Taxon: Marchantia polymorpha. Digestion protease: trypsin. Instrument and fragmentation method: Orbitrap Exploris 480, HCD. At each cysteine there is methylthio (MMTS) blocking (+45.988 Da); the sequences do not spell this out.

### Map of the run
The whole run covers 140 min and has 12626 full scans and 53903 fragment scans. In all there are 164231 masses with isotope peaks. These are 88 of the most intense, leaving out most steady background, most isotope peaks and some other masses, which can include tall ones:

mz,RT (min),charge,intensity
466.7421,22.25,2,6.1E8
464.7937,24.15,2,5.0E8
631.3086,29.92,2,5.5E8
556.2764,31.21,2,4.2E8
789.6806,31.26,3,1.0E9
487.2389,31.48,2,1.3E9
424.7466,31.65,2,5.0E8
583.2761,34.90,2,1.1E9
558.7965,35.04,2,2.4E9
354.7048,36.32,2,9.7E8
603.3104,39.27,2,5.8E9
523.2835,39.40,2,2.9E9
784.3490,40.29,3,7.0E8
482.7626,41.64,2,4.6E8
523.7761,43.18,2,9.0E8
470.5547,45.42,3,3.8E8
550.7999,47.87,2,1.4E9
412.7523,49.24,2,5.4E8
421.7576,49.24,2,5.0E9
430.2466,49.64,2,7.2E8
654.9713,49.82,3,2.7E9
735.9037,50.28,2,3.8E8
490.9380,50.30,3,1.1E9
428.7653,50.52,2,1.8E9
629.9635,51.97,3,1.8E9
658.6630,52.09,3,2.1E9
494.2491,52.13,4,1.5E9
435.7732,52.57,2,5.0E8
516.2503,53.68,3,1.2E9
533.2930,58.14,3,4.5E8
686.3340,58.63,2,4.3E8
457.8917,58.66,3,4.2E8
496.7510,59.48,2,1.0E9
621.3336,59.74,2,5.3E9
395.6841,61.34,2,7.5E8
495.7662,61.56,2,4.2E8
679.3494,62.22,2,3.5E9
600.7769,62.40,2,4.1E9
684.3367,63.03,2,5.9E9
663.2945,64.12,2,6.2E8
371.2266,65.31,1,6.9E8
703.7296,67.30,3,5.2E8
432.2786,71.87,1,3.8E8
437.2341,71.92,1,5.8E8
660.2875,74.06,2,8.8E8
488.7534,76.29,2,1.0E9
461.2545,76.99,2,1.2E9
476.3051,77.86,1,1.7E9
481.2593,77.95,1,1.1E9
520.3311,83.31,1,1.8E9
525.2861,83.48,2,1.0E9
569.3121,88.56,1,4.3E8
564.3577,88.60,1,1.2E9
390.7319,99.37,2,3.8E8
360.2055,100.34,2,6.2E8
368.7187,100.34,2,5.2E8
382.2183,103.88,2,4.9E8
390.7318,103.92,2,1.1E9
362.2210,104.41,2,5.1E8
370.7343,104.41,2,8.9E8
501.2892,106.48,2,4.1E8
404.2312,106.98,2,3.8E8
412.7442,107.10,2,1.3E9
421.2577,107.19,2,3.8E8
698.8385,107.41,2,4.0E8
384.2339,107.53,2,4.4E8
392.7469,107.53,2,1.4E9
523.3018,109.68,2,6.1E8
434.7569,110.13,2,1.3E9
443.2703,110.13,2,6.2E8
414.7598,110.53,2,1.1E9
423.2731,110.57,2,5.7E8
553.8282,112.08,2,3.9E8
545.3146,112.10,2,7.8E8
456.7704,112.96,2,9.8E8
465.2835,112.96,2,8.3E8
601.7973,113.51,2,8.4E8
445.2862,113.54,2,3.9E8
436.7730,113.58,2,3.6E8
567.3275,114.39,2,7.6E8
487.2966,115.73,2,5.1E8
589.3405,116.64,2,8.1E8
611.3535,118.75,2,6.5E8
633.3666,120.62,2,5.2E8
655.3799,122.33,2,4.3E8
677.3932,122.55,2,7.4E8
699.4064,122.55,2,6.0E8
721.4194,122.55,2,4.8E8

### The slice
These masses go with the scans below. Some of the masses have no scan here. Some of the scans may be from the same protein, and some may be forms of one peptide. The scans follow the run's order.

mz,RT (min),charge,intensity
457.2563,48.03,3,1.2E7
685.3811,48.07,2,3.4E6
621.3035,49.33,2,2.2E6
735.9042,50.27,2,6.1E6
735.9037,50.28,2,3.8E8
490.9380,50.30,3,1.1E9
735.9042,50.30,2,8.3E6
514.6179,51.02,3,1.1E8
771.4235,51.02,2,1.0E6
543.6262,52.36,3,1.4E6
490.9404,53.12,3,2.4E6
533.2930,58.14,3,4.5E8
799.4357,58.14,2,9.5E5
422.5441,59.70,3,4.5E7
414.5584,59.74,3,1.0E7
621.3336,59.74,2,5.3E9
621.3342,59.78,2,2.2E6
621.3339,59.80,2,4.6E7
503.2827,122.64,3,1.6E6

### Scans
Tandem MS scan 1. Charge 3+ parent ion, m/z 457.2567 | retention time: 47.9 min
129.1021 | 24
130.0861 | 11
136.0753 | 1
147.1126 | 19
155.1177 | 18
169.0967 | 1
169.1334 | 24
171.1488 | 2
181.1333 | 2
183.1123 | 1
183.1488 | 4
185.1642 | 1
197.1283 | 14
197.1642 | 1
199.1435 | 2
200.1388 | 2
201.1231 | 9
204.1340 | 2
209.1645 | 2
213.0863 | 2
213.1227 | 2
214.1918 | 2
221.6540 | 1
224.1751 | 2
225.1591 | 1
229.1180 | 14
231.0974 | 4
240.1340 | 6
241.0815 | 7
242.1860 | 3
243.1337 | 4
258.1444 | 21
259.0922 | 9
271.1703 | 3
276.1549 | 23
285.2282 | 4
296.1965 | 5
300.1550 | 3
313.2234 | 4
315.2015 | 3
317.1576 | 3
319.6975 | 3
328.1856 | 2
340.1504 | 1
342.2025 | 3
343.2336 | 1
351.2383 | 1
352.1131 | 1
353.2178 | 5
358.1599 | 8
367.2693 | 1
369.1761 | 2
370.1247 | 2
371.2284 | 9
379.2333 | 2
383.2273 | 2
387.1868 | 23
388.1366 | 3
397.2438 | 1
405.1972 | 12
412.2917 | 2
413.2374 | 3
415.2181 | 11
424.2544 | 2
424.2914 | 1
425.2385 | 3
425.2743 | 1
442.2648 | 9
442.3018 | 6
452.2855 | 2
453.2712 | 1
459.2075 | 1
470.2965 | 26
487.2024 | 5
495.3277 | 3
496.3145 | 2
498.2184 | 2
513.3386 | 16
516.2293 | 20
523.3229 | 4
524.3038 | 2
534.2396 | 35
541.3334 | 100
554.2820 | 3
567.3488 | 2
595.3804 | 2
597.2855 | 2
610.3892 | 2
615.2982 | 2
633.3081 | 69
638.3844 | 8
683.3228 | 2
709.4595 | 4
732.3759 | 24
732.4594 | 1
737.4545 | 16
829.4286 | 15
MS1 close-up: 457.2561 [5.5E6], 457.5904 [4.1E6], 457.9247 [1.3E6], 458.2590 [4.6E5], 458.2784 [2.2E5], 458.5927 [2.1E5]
Assigned peaks:
y1: 147.1126
y2: 276.1549
y3: 405.1972
y4: 534.2396
y5: 633.3081
y5++: 317.1576
y6: 732.3759
y7: 829.4286
y7++: 415.2181
b2: 242.1860
b3: 371.2284
b4: 470.2965
b5: 541.3334
b5++: 271.1703
b6: 638.3844
b6++: 319.6975
b7: 737.4545
y1-H2O: 129.1021
y1-NH3: 130.0861
y2-H2O: 258.1444
y3-H2O: 387.1868
y4-H2O: 516.2293
y5-H2O: 615.2982
b2-H2O: 224.1751
b2-NH3: 225.1591
b3-H2O: 353.2178
b4-H2O: 452.2855
b4-NH3: 453.2712
b5-H2O: 523.3229
b5-NH3: 524.3038
a2: 214.1918
a3: 343.2336
a4: 442.3018
a5: 513.3386
a6: 610.3892
a7: 709.4595
int(AP): 169.0967
int(PV-CO): 169.1334
int(VV-CO): 171.1488
int(PV): 197.1283
int(VV): 199.1435
int(EV-CO): 201.1231
int(EV): 229.1180
int(EE-CO): 231.0974
int(EE-H2O): 241.0815
int(LE): 243.1337
int(EE): 259.0922
int(PVV): 296.1965
int(EVA): 300.1550
int(VVE): 328.1856
int(VEE-H2O): 340.1504
int(LEV): 342.2025
int(VEE): 358.1599
int(EEE-H2O): 370.1247
int(EEE): 388.1366
int(LEVA): 413.2374
int(PVVE): 425.2385
int(VEEE): 487.2024
int(PVVEE): 554.2820
int(PVVEEE): 683.3228
First choice: KLEVAPVVEEEK (confidence 99%)
Source protein: Biotin carboxyl carrier protein of acetyl-CoA carboxylase (AXG93_3932s1090, A0A176VKB0)

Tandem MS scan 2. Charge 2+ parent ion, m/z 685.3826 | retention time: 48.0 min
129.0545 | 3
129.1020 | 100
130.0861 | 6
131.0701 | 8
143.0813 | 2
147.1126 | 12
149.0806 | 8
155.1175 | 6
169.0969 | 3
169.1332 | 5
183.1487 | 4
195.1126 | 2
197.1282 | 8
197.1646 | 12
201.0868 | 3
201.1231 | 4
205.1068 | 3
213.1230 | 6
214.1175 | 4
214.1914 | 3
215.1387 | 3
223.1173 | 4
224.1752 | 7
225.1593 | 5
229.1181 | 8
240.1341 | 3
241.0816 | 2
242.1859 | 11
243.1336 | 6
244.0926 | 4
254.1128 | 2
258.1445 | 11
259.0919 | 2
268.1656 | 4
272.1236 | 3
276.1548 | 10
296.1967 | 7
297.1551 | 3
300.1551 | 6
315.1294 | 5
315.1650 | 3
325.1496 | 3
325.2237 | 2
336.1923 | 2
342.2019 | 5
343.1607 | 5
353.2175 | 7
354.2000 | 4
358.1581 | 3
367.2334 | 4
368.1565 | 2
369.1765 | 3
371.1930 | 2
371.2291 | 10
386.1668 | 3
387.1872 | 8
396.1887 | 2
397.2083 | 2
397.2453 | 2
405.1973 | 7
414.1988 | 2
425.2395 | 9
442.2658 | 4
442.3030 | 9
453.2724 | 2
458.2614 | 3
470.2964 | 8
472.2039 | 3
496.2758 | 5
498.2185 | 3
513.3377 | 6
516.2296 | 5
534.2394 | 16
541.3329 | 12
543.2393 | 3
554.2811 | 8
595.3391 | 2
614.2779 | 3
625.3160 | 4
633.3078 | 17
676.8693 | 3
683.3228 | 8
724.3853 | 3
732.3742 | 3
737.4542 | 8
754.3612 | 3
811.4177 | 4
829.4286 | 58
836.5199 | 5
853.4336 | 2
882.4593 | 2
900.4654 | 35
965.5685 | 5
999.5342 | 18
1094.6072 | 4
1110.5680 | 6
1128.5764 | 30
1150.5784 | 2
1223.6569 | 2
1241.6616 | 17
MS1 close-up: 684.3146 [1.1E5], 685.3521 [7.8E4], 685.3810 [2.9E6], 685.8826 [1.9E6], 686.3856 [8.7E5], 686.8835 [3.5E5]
Same neutral mass as scan 1, at another charge and at about the same time. The peaks in common include scan 1's b7, y1, y2, y3, y4, y5, y6 and y7.
Assigned peaks:
y1: 147.1126
y2: 276.1548
y3: 405.1973
y4: 534.2394
y5: 633.3078
y6: 732.3742
y7: 829.4286
y8: 900.4654
y9: 999.5342
y10: 1128.5764
y11: 1241.6616
b2: 242.1859
b3: 371.2291
b4: 470.2964
b5: 541.3329
b7: 737.4542
b8: 836.5199
b9: 965.5685
b10: 1094.6072
b11: 1223.6569
y1-H2O: 129.1020
y1-NH3: 130.0861
y2-H2O: 258.1445
y3-H2O: 387.1872
y4-H2O: 516.2296
y7-H2O: 811.4177
y8-H2O: 882.4593
y10-H2O: 1110.5680
b2-H2O: 224.1752
b2-NH3: 225.1593
b3-H2O: 353.2175
b3-NH3: 354.2000
b4-NH3: 453.2724
a2: 214.1914
a4: 442.3030
a5: 513.3377
prec-NH3++: 676.8693
int(AP): 169.0969
int(PV-CO): 169.1332
int(PV): 197.1282
int(EV-CO): 201.1231
int(LE-CO): 215.1387
int(EV): 229.1181
int(EE-H2O): 241.0816
int(LE): 243.1336
int(EE): 259.0919
int(VAP): 268.1656
int(PVV): 296.1967
int(EVA): 300.1551
int(LEV): 342.2019
int(VEE): 358.1581
int(VAPV): 367.2334
int(EVAP): 397.2083
int(PVVE): 425.2395
int(PVVEE): 554.2811
int(PVVEEE): 683.3228
First choice: KLEVAPVVEEEK (confidence 99%)
Source protein: Biotin carboxyl carrier protein of acetyl-CoA carboxylase (AXG93_3932s1090, A0A176VKB0)

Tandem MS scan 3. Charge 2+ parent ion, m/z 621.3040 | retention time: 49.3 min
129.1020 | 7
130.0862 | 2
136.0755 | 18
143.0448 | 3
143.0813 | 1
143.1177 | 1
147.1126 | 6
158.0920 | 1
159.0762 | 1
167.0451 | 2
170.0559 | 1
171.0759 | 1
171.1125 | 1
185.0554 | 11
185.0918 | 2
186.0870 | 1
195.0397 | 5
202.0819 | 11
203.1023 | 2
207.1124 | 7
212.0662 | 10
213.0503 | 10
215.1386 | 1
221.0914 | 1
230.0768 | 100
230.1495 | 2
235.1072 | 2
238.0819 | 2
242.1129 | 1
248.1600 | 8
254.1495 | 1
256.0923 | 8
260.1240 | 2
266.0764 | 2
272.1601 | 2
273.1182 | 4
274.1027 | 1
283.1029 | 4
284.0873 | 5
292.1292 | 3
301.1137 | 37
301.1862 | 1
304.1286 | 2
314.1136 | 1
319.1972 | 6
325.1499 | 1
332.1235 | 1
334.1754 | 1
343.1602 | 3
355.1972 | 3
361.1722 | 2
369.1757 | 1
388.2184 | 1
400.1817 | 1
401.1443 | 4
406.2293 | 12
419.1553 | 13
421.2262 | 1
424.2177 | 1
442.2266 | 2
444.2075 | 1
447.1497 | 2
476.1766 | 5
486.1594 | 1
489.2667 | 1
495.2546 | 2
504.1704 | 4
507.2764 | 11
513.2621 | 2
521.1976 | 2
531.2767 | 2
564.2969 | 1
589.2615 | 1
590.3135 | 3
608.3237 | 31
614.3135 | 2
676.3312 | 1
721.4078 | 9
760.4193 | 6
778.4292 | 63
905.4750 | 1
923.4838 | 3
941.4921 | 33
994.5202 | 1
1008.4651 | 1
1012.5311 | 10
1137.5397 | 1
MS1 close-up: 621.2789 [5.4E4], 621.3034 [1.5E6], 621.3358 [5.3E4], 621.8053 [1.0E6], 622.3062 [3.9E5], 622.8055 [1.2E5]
Assigned peaks:
y1: 147.1126
y2: 248.1600
y3: 319.1972
y4: 406.2293
y5: 507.2764
y6: 608.3237
y7: 721.4078
y8: 778.4292
y9: 941.4921
y10: 1012.5311
b2: 230.0768
b3: 301.1137
b5: 521.1976
y1-H2O: 129.1020
y1-NH3: 130.0862
y2-H2O: 230.1495
y3-H2O: 301.1862
y4-H2O: 388.2184
y5-H2O: 489.2667
y6-H2O: 590.3135
y8-H2O: 760.4193
y9-H2O: 923.4838
y10-H2O: 994.5202
b2-H2O: 212.0662
b2-NH3: 213.0503
b3-H2O: 283.1029
b3-NH3: 284.0873
b4-NH3: 447.1497
b5-NH3: 504.1704
a2: 202.0819
a3: 273.1182
int(GI-CO): 143.1177
int(NA-CO): 158.0920
int(SA): 159.0762
int(GI): 171.1125
int(TT-H2O): 185.0918
int(NA): 186.0870
int(TT): 203.1023
int(AY-CO): 207.1124
int(IT): 215.1386
int(YG): 221.0914
int(AY): 235.1072
int(TSA-H2O): 242.1129
int(GIT-H2O): 254.1495
int(TSA): 260.1240
int(GIT): 272.1601
int(AYG): 292.1292
int(YGI): 334.1754
int(TTSA): 361.1722
Y immonium: 136.0755
First choice: DNAYGITTSATK (confidence 99%)
Source protein: Biotin carboxyl carrier protein of acetyl-CoA carboxylase (AXG93_3932s1090, A0A176VKB0)

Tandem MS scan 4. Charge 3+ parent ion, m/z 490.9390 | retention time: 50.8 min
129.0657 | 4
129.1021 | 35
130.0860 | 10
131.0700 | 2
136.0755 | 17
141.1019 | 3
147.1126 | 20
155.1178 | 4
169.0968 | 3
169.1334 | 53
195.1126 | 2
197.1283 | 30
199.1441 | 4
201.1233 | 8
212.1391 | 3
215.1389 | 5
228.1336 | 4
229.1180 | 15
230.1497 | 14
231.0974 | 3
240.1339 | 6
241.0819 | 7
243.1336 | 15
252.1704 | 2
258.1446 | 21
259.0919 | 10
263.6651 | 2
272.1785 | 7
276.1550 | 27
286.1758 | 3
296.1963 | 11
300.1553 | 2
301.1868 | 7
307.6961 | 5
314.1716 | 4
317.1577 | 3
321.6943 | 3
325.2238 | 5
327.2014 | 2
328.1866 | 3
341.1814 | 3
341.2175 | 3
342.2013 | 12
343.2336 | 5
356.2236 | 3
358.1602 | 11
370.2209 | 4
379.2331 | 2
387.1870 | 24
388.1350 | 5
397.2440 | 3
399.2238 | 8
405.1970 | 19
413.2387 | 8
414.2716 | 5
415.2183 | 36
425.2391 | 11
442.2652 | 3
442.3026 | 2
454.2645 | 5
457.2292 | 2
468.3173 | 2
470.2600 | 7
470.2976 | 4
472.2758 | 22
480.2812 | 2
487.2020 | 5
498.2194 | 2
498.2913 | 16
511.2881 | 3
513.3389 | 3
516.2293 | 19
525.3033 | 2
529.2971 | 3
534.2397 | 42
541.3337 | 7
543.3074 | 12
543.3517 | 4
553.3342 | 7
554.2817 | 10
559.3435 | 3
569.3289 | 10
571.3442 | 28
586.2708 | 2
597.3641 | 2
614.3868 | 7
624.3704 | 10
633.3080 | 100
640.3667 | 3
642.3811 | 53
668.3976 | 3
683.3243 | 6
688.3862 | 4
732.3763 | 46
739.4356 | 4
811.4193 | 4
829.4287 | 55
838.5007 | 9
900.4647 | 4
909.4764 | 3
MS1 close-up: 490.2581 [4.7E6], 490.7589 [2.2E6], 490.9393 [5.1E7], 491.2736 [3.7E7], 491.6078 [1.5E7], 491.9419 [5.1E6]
Relative to scan 2, this peptide measures about 101.04 Da heavier. The peaks in common include scan 2's y1, y2, y3, y4, y5, y6, y7 and y8. Moved by the same mass: scan 2's b2 to 343.2336 (b3 here), b3 to 472.2758 (b4 here), b4 to 571.3442 (b5 here), b5 to 642.3811 (b6 here), b7 to 838.5007 (b8 here).
Assigned peaks:
y1: 147.1126
y2: 276.1550
y3: 405.1970
y4: 534.2397
y5: 633.3080
y5++: 317.1577
y6: 732.3763
y7: 829.4287
y7++: 415.2183
y8: 900.4647
b2: 230.1497
b3: 343.2336
b4: 472.2758
b5: 571.3442
b5++: 286.1758
b6: 642.3811
b6++: 321.6943
b7: 739.4356
b7++: 370.2209
b8: 838.5007
y1-H2O: 129.1021
y1-NH3: 130.0860
y2-H2O: 258.1446
y3-H2O: 387.1870
y4-H2O: 516.2293
y7-H2O: 811.4193
b2-H2O: 212.1391
b3-H2O: 325.2238
b4-H2O: 454.2645
b5-H2O: 553.3342
b6-H2O: 624.3704
a5: 543.3517
a6: 614.3868
int(AP-CO): 141.1019
int(AP): 169.0968
int(PV-CO): 169.1334
int(PV): 197.1283
int(VV): 199.1441
int(EV-CO): 201.1233
int(LE-CO): 215.1389
int(EV): 229.1180
int(EE-CO): 231.0974
int(EE-H2O): 241.0819
int(LE): 243.1336
int(EE): 259.0919
int(PVV): 296.1963
int(EVA): 300.1553
int(VVE): 328.1866
int(LEV): 342.2013
int(VEE): 358.1602
int(EEE): 388.1350
int(LEVA): 413.2387
int(PVVE): 425.2391
int(VVEE): 457.2292
int(KLEV): 470.2976
int(VEEE): 487.2020
int(PVVEE): 554.2817
int(PVVEEE): 683.3243
First choice: TKLEVAPVVEEEK (confidence 99%)
Source protein: Biotin carboxyl carrier protein of acetyl-CoA carboxylase (AXG93_3932s1090, A0A176VKB0)

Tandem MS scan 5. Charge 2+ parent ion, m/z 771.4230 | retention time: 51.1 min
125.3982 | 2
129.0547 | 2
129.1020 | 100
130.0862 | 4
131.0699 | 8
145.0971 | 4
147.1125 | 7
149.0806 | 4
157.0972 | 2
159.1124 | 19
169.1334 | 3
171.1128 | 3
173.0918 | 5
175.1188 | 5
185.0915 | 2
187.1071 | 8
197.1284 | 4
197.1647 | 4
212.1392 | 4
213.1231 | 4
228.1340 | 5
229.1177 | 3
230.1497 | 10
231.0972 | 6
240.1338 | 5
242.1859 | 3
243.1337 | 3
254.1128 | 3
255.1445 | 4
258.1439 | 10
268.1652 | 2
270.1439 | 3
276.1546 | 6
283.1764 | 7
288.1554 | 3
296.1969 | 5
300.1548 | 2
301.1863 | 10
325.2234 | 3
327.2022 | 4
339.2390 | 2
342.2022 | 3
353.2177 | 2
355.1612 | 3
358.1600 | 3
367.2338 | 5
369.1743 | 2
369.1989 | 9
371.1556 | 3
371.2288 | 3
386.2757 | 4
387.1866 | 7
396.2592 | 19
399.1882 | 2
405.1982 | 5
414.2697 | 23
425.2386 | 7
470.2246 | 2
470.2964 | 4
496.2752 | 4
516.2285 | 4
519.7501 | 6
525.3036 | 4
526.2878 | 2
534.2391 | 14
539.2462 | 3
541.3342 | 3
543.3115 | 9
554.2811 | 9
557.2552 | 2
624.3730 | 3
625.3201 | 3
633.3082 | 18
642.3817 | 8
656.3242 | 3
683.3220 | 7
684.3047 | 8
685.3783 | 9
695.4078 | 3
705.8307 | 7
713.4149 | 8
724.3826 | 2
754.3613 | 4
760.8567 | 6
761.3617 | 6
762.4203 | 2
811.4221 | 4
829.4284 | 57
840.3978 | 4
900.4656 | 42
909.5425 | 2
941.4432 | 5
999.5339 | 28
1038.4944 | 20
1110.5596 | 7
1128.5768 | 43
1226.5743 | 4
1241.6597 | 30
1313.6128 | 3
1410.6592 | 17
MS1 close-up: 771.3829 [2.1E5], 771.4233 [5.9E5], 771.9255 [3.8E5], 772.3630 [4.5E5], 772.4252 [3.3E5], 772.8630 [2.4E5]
Against scan 4, the neutral mass is about 71.04 Da heavier. The peaks in common include scan 4's y1, y2, y3, y4, y5, y7 and y8. Moved by the same mass: that scan's b2 to 301.1863 (b3 here), b3 to 414.2697 (b4 here), b4 to 543.3115 (b5 here), b5 to 642.3817 (b6 here), b6 to 713.4149 (b7 here).
Assigned peaks:
y1: 147.1125
y2: 276.1546
y3: 405.1982
y4: 534.2391
y5: 633.3082
y7: 829.4284
y8: 900.4656
y9: 999.5339
y10: 1128.5768
y11: 1241.6597
y12++: 685.3783
b2: 173.0918
b3: 301.1863
b4: 414.2697
b5: 543.3115
b6: 642.3817
b7: 713.4149
b9: 909.5425
y1-H2O: 129.1020
y1-NH3: 130.0862
y2-H2O: 258.1439
y3-H2O: 387.1866
y4-H2O: 516.2285
y7-H2O: 811.4221
y10-H2O: 1110.5596
b3-H2O: 283.1764
b4-H2O: 396.2592
b5-H2O: 525.3036
b5-NH3: 526.2878
b6-H2O: 624.3730
b7-H2O: 695.4078
a2: 145.0971
a4: 386.2757
prec-H2O++: 762.4203
int(PV-CO): 169.1334
int(VA): 171.1128
int(PV): 197.1284
int(TK-H2O): 212.1392
int(EV): 229.1177
int(TK): 230.1497
int(KL): 242.1859
int(LE): 243.1337
int(VAP): 268.1652
int(PVV): 296.1969
int(EVA): 300.1548
int(LEV): 342.2022
int(KLE-H2O): 353.2177
int(VEE): 358.1600
int(VAPV): 367.2338
int(KLE): 371.2288
int(PVVE): 425.2386
int(KLEV): 470.2964
int(PVVEE): 554.2811
int(PVVEEE): 683.3220
First choice: ATKLEVAPVVEEEK (confidence 99%)
Source protein: Biotin carboxyl carrier protein of acetyl-CoA carboxylase (AXG93_3932s1090, A0A176VKB0)

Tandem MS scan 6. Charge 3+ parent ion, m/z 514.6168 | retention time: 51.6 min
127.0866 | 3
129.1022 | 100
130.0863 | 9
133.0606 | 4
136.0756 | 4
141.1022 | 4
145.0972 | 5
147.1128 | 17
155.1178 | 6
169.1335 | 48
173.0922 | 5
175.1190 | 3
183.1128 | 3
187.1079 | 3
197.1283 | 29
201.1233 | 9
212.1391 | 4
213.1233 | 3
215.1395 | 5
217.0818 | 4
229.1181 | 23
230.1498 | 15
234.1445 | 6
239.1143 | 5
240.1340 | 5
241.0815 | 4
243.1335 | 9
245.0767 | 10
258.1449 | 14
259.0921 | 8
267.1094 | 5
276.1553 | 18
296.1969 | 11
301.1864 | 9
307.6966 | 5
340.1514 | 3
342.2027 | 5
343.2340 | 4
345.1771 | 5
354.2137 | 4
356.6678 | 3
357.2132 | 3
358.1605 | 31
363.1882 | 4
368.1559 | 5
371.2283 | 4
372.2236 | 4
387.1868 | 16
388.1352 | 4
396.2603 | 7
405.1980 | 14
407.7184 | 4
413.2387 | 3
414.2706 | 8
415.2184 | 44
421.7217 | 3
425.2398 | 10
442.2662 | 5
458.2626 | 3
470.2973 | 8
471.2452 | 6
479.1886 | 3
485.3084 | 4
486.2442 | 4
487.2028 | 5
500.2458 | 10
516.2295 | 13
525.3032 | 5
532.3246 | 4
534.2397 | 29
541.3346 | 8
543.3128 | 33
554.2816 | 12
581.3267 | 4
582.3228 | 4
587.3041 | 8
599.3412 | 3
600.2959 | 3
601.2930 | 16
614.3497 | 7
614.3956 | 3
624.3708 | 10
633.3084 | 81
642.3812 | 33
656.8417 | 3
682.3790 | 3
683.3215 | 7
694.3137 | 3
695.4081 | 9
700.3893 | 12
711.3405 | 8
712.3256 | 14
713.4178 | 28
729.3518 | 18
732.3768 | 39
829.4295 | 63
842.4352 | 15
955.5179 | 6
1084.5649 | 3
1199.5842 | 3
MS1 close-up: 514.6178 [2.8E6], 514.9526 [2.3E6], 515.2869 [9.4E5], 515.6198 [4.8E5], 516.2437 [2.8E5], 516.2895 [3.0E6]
The same neutral mass as scan 5, at another charge. The peaks in common include that scan's b6, b7, y1, y2, y3, y4, y5 and y7.
Assigned peaks:
y1: 147.1128
y2: 276.1553
y3: 405.1980
y4: 534.2397
y5: 633.3084
y6: 732.3768
y7: 829.4295
y7++: 415.2184
b2: 173.0922
b3: 301.1864
b4: 414.2706
b5: 543.3128
b6: 642.3812
b7: 713.4178
b7++: 357.2132
y1-H2O: 129.1022
y1-NH3: 130.0863
y2-H2O: 258.1449
y3-H2O: 387.1868
y4-H2O: 516.2295
b4-H2O: 396.2603
b5-H2O: 525.3032
b6-H2O: 624.3708
b7-H2O: 695.4081
a2: 145.0972
int(PV-CO): 169.1335
int(PV): 197.1283
int(EV-CO): 201.1233
int(TK-H2O): 212.1391
int(LE-CO): 215.1395
int(EV): 229.1181
int(TK): 230.1498
int(EE-H2O): 241.0815
int(LE): 243.1335
int(EE): 259.0921
int(PVV): 296.1969
int(VEE-H2O): 340.1514
int(LEV): 342.2027
int(TKL): 343.2340
int(VEE): 358.1605
int(KLE): 371.2283
int(EEE): 388.1352
int(LEVA): 413.2387
int(PVVE): 425.2398
int(KLEV): 470.2973
int(VEEE): 487.2028
int(PVVEE): 554.2816
int(PVVEEE): 683.3215
First choice: ATKLEVAPVVEEEK (confidence 99%)
Source protein: Biotin carboxyl carrier protein of acetyl-CoA carboxylase (AXG93_3932s1090, A0A176VKB0)

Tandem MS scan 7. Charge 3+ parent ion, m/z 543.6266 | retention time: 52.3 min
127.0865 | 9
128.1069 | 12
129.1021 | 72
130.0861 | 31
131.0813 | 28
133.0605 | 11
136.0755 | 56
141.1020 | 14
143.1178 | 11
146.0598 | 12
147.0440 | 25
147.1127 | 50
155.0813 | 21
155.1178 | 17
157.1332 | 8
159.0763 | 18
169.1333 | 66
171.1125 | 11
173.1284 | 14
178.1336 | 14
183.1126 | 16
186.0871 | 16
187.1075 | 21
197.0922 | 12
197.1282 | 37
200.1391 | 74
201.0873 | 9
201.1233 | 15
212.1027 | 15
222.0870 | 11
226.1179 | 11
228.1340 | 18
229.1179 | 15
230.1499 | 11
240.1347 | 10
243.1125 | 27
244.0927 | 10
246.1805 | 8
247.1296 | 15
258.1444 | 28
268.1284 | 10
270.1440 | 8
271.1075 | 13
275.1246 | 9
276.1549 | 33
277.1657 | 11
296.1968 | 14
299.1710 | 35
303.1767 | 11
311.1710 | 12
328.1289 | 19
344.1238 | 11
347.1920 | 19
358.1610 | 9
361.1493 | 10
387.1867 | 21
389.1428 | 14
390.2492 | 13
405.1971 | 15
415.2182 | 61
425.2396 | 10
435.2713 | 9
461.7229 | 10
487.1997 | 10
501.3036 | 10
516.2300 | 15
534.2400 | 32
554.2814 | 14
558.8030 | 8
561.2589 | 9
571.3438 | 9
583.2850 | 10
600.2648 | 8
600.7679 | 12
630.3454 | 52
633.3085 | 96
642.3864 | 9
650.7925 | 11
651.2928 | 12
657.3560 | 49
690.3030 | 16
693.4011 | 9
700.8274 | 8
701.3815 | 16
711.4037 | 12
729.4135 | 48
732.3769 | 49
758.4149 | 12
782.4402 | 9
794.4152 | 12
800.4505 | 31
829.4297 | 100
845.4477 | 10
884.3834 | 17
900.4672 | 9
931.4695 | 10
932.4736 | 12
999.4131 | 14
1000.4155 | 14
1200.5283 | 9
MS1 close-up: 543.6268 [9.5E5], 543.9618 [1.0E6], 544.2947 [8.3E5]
Compared with scan 5, this peptide measures about 87.03 Da heavier. The peaks in common include scan 5's y1, y2, y3, y4, y5, y7 and y8. Shifted by that mass: scan 5's b4 to 501.3036 (b5 here), b5 to 630.3454 (b6 here), b6 to 729.4135 (b7 here), b7 to 800.4505 (b8 here).
Assigned peaks:
y1: 147.1127
y2: 276.1549
y3: 405.1971
y4: 534.2400
y5: 633.3085
y6: 732.3769
y7: 829.4297
y7++: 415.2182
y8: 900.4672
b2: 159.0763
b5: 501.3036
b6: 630.3454
b7: 729.4135
b8: 800.4505
y1-H2O: 129.1021
y1-NH3: 130.0861
y2-H2O: 258.1444
y3-H2O: 387.1867
y4-H2O: 516.2300
b7-H2O: 711.4037
b8-H2O: 782.4402
a2: 131.0813
int(PVV): 296.1968
int(VEE): 358.1610
int(PVVE): 425.2396
int(VEEE): 487.1997
int(PVVEE): 554.2814
First choice: SATKLEVAPVVEEEK (confidence 99%)
Source protein: Biotin carboxyl carrier protein of acetyl-CoA carboxylase (AXG93_3932s1090, A0A176VKB0)

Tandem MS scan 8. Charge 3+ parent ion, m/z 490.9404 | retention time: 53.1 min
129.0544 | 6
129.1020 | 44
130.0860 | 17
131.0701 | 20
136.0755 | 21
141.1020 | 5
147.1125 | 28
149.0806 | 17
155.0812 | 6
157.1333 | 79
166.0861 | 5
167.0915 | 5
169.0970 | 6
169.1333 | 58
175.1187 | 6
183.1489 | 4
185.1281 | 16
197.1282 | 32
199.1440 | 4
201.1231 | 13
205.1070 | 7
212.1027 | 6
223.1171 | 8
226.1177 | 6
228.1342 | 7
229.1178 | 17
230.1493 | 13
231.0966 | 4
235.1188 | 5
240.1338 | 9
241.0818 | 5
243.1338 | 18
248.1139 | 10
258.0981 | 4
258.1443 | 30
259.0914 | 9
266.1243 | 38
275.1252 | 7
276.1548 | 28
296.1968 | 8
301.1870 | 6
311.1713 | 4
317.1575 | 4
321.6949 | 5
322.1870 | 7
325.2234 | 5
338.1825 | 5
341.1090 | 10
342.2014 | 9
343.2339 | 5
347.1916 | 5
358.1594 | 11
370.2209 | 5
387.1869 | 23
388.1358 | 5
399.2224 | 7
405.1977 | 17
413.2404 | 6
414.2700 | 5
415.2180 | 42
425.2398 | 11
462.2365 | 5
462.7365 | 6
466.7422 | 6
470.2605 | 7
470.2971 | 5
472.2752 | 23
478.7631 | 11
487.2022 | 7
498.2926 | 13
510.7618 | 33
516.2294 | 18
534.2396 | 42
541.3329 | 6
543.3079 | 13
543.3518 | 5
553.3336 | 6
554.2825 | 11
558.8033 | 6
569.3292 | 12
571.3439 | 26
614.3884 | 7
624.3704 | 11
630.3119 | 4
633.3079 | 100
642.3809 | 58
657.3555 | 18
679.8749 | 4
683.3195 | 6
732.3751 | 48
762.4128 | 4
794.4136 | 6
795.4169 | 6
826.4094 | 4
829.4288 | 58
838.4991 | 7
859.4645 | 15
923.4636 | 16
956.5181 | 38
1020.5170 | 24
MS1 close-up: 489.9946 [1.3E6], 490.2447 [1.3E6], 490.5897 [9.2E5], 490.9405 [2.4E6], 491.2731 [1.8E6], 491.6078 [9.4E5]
Same precursor as scan 4, but 2 min later. Recurring here: that scan's y2, y3, y4, y5, y5++, y6, y7 and y7++.
Assigned peaks:
y1: 147.1125
y2: 276.1548
y3: 405.1977
y4: 534.2396
y5: 633.3079
y5++: 317.1575
y6: 732.3751
y7: 829.4288
y7++: 415.2180
b2: 230.1493
b3: 343.2339
b4: 472.2752
b5: 571.3439
b6: 642.3809
b6++: 321.6949
b7++: 370.2209
b8: 838.4991
y1-H2O: 129.1020
y1-NH3: 130.0860
y2-H2O: 258.1443
y3-H2O: 387.1869
y4-H2O: 516.2294
b3-H2O: 325.2234
b5-H2O: 553.3336
b6-H2O: 624.3704
a5: 543.3518
a6: 614.3884
int(AP-CO): 141.1020
int(AP): 169.0970
int(PV-CO): 169.1333
int(PV): 197.1282
int(VV): 199.1440
int(EV-CO): 201.1231
int(EV): 229.1178
int(EE-CO): 231.0966
int(EE-H2O): 241.0818
int(LE): 243.1338
int(EE): 259.0914
int(PVV): 296.1968
int(LEV): 342.2014
int(VEE): 358.1594
int(EEE): 388.1358
int(LEVA): 413.2404
int(PVVE): 425.2398
int(KLEV): 470.2971
int(VEEE): 487.2022
int(PVVEE): 554.2825
int(PVVEEE): 683.3195
First choice: TKLEVAPVVEEEK (confidence 99%)
Source protein: Biotin carboxyl carrier protein of acetyl-CoA carboxylase (AXG93_3932s1090, A0A176VKB0)

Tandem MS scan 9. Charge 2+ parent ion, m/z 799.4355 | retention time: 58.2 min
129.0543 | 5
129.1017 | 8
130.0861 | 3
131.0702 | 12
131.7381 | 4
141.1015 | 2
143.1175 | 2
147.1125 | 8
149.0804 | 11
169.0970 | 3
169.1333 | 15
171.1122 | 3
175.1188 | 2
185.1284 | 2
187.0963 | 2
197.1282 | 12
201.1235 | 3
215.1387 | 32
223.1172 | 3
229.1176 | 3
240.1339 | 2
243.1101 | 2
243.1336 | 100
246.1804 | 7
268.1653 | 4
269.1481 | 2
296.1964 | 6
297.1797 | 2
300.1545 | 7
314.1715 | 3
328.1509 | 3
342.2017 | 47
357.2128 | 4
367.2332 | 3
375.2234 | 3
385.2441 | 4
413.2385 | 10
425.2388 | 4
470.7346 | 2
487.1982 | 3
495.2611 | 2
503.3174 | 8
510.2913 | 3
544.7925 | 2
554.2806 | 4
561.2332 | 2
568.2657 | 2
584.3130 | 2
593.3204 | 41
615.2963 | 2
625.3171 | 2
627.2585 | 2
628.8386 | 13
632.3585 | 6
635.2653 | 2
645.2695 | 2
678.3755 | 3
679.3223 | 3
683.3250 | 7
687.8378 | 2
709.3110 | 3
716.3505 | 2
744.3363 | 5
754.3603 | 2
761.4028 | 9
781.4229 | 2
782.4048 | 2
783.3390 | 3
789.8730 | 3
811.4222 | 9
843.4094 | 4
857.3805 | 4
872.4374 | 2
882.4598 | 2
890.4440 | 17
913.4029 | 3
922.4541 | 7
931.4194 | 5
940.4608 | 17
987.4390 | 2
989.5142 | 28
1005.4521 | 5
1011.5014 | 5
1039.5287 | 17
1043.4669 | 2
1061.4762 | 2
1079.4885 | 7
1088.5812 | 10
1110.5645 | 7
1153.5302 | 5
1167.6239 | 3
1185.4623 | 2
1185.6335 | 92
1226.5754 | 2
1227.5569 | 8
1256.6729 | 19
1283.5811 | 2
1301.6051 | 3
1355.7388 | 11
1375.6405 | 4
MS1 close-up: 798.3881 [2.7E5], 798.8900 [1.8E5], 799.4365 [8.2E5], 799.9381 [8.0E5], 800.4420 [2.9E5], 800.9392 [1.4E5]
Assigned peaks:
y1: 147.1125
y2: 246.1804
y3: 375.2234
y4: 503.3174
y5: 632.3585
y6: 761.4028
y7: 890.4440
y8: 989.5142
y8++: 495.2611
y9: 1088.5812
y9++: 544.7925
y10: 1185.6335
y10++: 593.3204
y11: 1256.6729
y11++: 628.8386
y12: 1355.7388
y12++: 678.3755
b2: 243.1336
b3: 342.2017
b4: 413.2385
b5: 510.2913
y1-H2O: 129.1017
y1-NH3: 130.0861
y3-H2O: 357.2128
y7-H2O: 872.4374
y10-H2O: 1167.6239
y10-H2O++: 584.3130
a2: 215.1387
a4: 385.2441
int(AP-CO): 141.1015
int(VA-CO): 143.1175
int(AP): 169.0970
int(PV-CO): 169.1333
int(VA): 171.1122
int(PV): 197.1282
int(EV-CO): 201.1235
int(EV): 229.1176
int(VAP): 268.1653
int(PVV): 296.1964
int(EVA): 300.1545
int(VAPV): 367.2332
int(PVVE): 425.2388
int(PVVEE): 554.2806
int(PVVEEE): 683.3250
First choice: LEVAPVVEEEKEVK (confidence 99%)
Source protein: Biotin carboxyl carrier protein of acetyl-CoA carboxylase (AXG93_3932s1090, A0A176VKB0)

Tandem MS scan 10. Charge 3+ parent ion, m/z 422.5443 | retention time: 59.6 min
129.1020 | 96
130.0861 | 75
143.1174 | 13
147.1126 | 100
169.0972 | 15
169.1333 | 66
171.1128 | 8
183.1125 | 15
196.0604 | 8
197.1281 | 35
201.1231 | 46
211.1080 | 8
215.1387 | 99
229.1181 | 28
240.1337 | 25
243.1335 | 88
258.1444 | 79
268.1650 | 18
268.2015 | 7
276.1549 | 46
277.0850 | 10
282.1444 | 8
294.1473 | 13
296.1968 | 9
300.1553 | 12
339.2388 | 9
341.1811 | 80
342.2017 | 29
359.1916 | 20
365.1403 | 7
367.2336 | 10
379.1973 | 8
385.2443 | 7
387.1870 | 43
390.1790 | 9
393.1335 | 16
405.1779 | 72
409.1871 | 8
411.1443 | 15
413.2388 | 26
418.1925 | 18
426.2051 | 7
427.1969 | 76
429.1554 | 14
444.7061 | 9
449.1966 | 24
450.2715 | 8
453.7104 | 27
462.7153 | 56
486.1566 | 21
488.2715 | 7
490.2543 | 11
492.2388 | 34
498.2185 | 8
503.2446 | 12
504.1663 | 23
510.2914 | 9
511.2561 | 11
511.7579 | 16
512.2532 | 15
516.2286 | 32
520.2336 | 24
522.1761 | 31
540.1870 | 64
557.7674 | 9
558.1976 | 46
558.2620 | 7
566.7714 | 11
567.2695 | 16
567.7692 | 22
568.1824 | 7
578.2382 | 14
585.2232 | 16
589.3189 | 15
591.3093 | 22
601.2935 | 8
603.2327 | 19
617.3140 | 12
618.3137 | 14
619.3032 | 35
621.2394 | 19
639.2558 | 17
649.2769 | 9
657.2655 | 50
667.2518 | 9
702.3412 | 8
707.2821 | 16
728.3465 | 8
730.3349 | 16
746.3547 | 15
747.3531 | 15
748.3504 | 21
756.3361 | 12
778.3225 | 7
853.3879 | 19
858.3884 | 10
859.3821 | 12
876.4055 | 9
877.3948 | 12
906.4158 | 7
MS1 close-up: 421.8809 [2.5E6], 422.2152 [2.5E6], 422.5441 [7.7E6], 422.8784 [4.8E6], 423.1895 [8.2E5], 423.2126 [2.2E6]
Compared with scan 9, this peptide measures about 332.25 Da lighter. The peaks in common include scan 9's b2, b3, b4, b5 and y1. Moved by the same mass: that scan's y6 to 429.1554 (y3 here), y7 to 558.1976 (y4 here), y8 to 657.2655 (y5 here), y9 to 756.3361 (y6 here), y10 to 853.3879 (y7 here).
Assigned peaks:
y1: 147.1126
y2: 276.1549
y3: 429.1554
y4: 558.1976
y5: 657.2655
y6: 756.3361
y7: 853.3879
y7++: 427.1969
y8++: 462.7153
y9++: 512.2532
b2: 243.1335
b3: 342.2017
b4: 413.2388
b5: 510.2914
y1-H2O: 129.1020
y1-NH3: 130.0861
y2-H2O: 258.1444
y3-H2O: 411.1443
y4-H2O: 540.1870
y5-H2O: 639.2558
y7-H2O++: 418.1925
y8-H2O: 906.4158
y8-H2O++: 453.7104
y9-H2O++: 503.2446
y10-H2O++: 567.7692
a2: 215.1387
a4: 385.2443
int(VA-CO): 143.1174
int(AP): 169.0972
int(PV-CO): 169.1333
int(VA): 171.1128
int(PV): 197.1281
int(EV-CO): 201.1231
int(EV-H2O): 211.1080
int(EV): 229.1181
int(VAP): 268.1650
int(EVA-H2O): 282.1444
int(PVV): 296.1968
int(EVA): 300.1553
int(VAPV): 367.2336
int(PVVEE(al)): 578.2382
int(PVVEE(al)E): 707.2821
First choice: LEVAPVVEEEK plus an aluminium ion in place of three protons (+23.958 Da), site not determined (confidence 90%)
Source protein: Biotin carboxyl carrier protein of acetyl-CoA carboxylase (AXG93_3932s1090, A0A176VKB0)

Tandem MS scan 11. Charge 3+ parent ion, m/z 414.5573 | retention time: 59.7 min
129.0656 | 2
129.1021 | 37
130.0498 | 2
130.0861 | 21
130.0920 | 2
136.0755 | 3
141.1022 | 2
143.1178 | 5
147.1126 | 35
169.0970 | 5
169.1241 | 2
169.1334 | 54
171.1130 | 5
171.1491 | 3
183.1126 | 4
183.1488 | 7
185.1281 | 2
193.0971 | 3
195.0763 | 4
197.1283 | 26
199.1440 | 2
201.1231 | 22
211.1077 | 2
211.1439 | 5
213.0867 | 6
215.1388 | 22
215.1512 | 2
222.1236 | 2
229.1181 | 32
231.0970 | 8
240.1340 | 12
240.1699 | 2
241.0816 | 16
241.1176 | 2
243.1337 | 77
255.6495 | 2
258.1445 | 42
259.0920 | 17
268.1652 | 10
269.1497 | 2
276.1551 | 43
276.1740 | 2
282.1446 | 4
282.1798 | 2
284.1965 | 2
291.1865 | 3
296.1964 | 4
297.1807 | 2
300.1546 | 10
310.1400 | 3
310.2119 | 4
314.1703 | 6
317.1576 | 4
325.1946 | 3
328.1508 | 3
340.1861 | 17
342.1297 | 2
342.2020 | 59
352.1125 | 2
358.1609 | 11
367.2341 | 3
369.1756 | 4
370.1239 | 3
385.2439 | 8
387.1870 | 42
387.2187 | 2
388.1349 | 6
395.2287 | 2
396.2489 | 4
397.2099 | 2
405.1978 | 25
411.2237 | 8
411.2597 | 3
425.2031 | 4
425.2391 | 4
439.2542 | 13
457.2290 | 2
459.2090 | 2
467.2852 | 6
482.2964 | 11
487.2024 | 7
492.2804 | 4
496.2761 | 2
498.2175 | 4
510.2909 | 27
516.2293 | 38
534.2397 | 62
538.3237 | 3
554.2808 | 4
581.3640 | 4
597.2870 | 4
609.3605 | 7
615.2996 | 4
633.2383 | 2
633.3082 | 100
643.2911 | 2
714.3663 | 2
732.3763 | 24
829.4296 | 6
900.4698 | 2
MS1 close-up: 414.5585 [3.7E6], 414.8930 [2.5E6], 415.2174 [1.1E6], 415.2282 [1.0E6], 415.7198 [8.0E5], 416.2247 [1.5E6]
Compared with scan 10, this peptide measures about 23.96 Da lighter. The peaks in common include scan 10's b2, b3, b5, y1 and y2. Shifted by that mass: scan 10's y3 to 405.1978, y4 to 534.2397, y5 to 633.3082, y6 to 732.3763, y7 to 829.4296.
Assigned peaks:
y1: 147.1126
y2: 276.1551
y3: 405.1978
y4: 534.2397
y5: 633.3082
y5++: 317.1576
y6: 732.3763
y7: 829.4296
y8: 900.4698
b2: 243.1337
b3: 342.2020
b5: 510.2909
b6: 609.3605
y1-H2O: 129.1021
y1-NH3: 130.0861
y2-H2O: 258.1445
y3-H2O: 387.1870
y4-H2O: 516.2293
y5-H2O: 615.2996
y6-H2O: 714.3663
b4-H2O: 395.2287
b5-H2O: 492.2804
a2: 215.1388
a5: 482.2964
a6: 581.3640
int(AP-CO): 141.1022
int(VA-CO): 143.1178
int(AP): 169.0970
int(PV-CO): 169.1334
int(VA): 171.1130
int(VV-CO): 171.1491
int(PV): 197.1283
int(VV): 199.1440
int(EV-CO): 201.1231
int(EV-H2O): 211.1077
int(EV): 229.1181
int(EE-CO): 231.0970
int(EE-H2O): 241.0816
int(EE): 259.0920
int(VAP): 268.1652
int(EVA-H2O): 282.1446
int(PVV): 296.1964
int(EVA): 300.1546
int(VEE): 358.1609
int(VAPV): 367.2341
int(EEE-H2O): 370.1239
int(EEE): 388.1349
int(EVAP): 397.2099
int(PVVE): 425.2391
int(VVEE): 457.2290
int(VEEE): 487.2024
int(PVVEE): 554.2808
First choice: LEVAPVVEEEK (confidence 99%)
Source protein: Biotin carboxyl carrier protein of acetyl-CoA carboxylase (AXG93_3932s1090, A0A176VKB0)

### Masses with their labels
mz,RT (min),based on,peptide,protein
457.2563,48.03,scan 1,KLEVAPVVEEEK,Biotin carboxyl carrier protein of acetyl-CoA carboxylase (A0A176VKB0)
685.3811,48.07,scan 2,KLEVAPVVEEEK,Biotin carboxyl carrier protein of acetyl-CoA carboxylase (A0A176VKB0)
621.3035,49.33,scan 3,DNAYGITTSATK,Biotin carboxyl carrier protein of acetyl-CoA carboxylase (A0A176VKB0)
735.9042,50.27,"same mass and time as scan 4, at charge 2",TKLEVAPVVEEEK,Biotin carboxyl carrier protein of acetyl-CoA carboxylase (A0A176VKB0)
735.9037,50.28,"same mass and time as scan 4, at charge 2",TKLEVAPVVEEEK,Biotin carboxyl carrier protein of acetyl-CoA carboxylase (A0A176VKB0)
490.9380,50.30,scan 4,TKLEVAPVVEEEK,Biotin carboxyl carrier protein of acetyl-CoA carboxylase (A0A176VKB0)
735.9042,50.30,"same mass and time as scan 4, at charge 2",TKLEVAPVVEEEK,Biotin carboxyl carrier protein of acetyl-CoA carboxylase (A0A176VKB0)
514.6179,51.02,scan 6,ATKLEVAPVVEEEK,Biotin carboxyl carrier protein of acetyl-CoA carboxylase (A0A176VKB0)
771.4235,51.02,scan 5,ATKLEVAPVVEEEK,Biotin carboxyl carrier protein of acetyl-CoA carboxylase (A0A176VKB0)
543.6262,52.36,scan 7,SATKLEVAPVVEEEK,Biotin carboxyl carrier protein of acetyl-CoA carboxylase (A0A176VKB0)
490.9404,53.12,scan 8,TKLEVAPVVEEEK,Biotin carboxyl carrier protein of acetyl-CoA carboxylase (A0A176VKB0)
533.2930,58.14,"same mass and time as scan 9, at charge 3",LEVAPVVEEEKEVK,Biotin carboxyl carrier protein of acetyl-CoA carboxylase (A0A176VKB0)
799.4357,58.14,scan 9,LEVAPVVEEEKEVK,Biotin carboxyl carrier protein of acetyl-CoA carboxylase (A0A176VKB0)
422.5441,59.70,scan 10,LEVAPVVEEEK with an aluminium ion in place of three protons (+23.958 Da); the site is not settled,Biotin carboxyl carrier protein of acetyl-CoA carboxylase (A0A176VKB0)
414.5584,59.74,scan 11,LEVAPVVEEEK,Biotin carboxyl carrier protein of acetyl-CoA carboxylase (A0A176VKB0)
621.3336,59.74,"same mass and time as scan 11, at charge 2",LEVAPVVEEEK,Biotin carboxyl carrier protein of acetyl-CoA carboxylase (A0A176VKB0)
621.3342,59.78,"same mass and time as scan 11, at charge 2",LEVAPVVEEEK,Biotin carboxyl carrier protein of acetyl-CoA carboxylase (A0A176VKB0)
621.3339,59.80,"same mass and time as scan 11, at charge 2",LEVAPVVEEEK,Biotin carboxyl carrier protein of acetyl-CoA carboxylase (A0A176VKB0)
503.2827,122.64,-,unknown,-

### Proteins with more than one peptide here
- Scans 1, 2, 3, 4, 5, 6, 7, 8, 9, 10 and 11: 7 peptides of Biotin carboxyl carrier protein of acetyl-CoA carboxylase (AXG93_3932s1090, A0A176VKB0). These scans cover residues 60-85 of its 275 residues.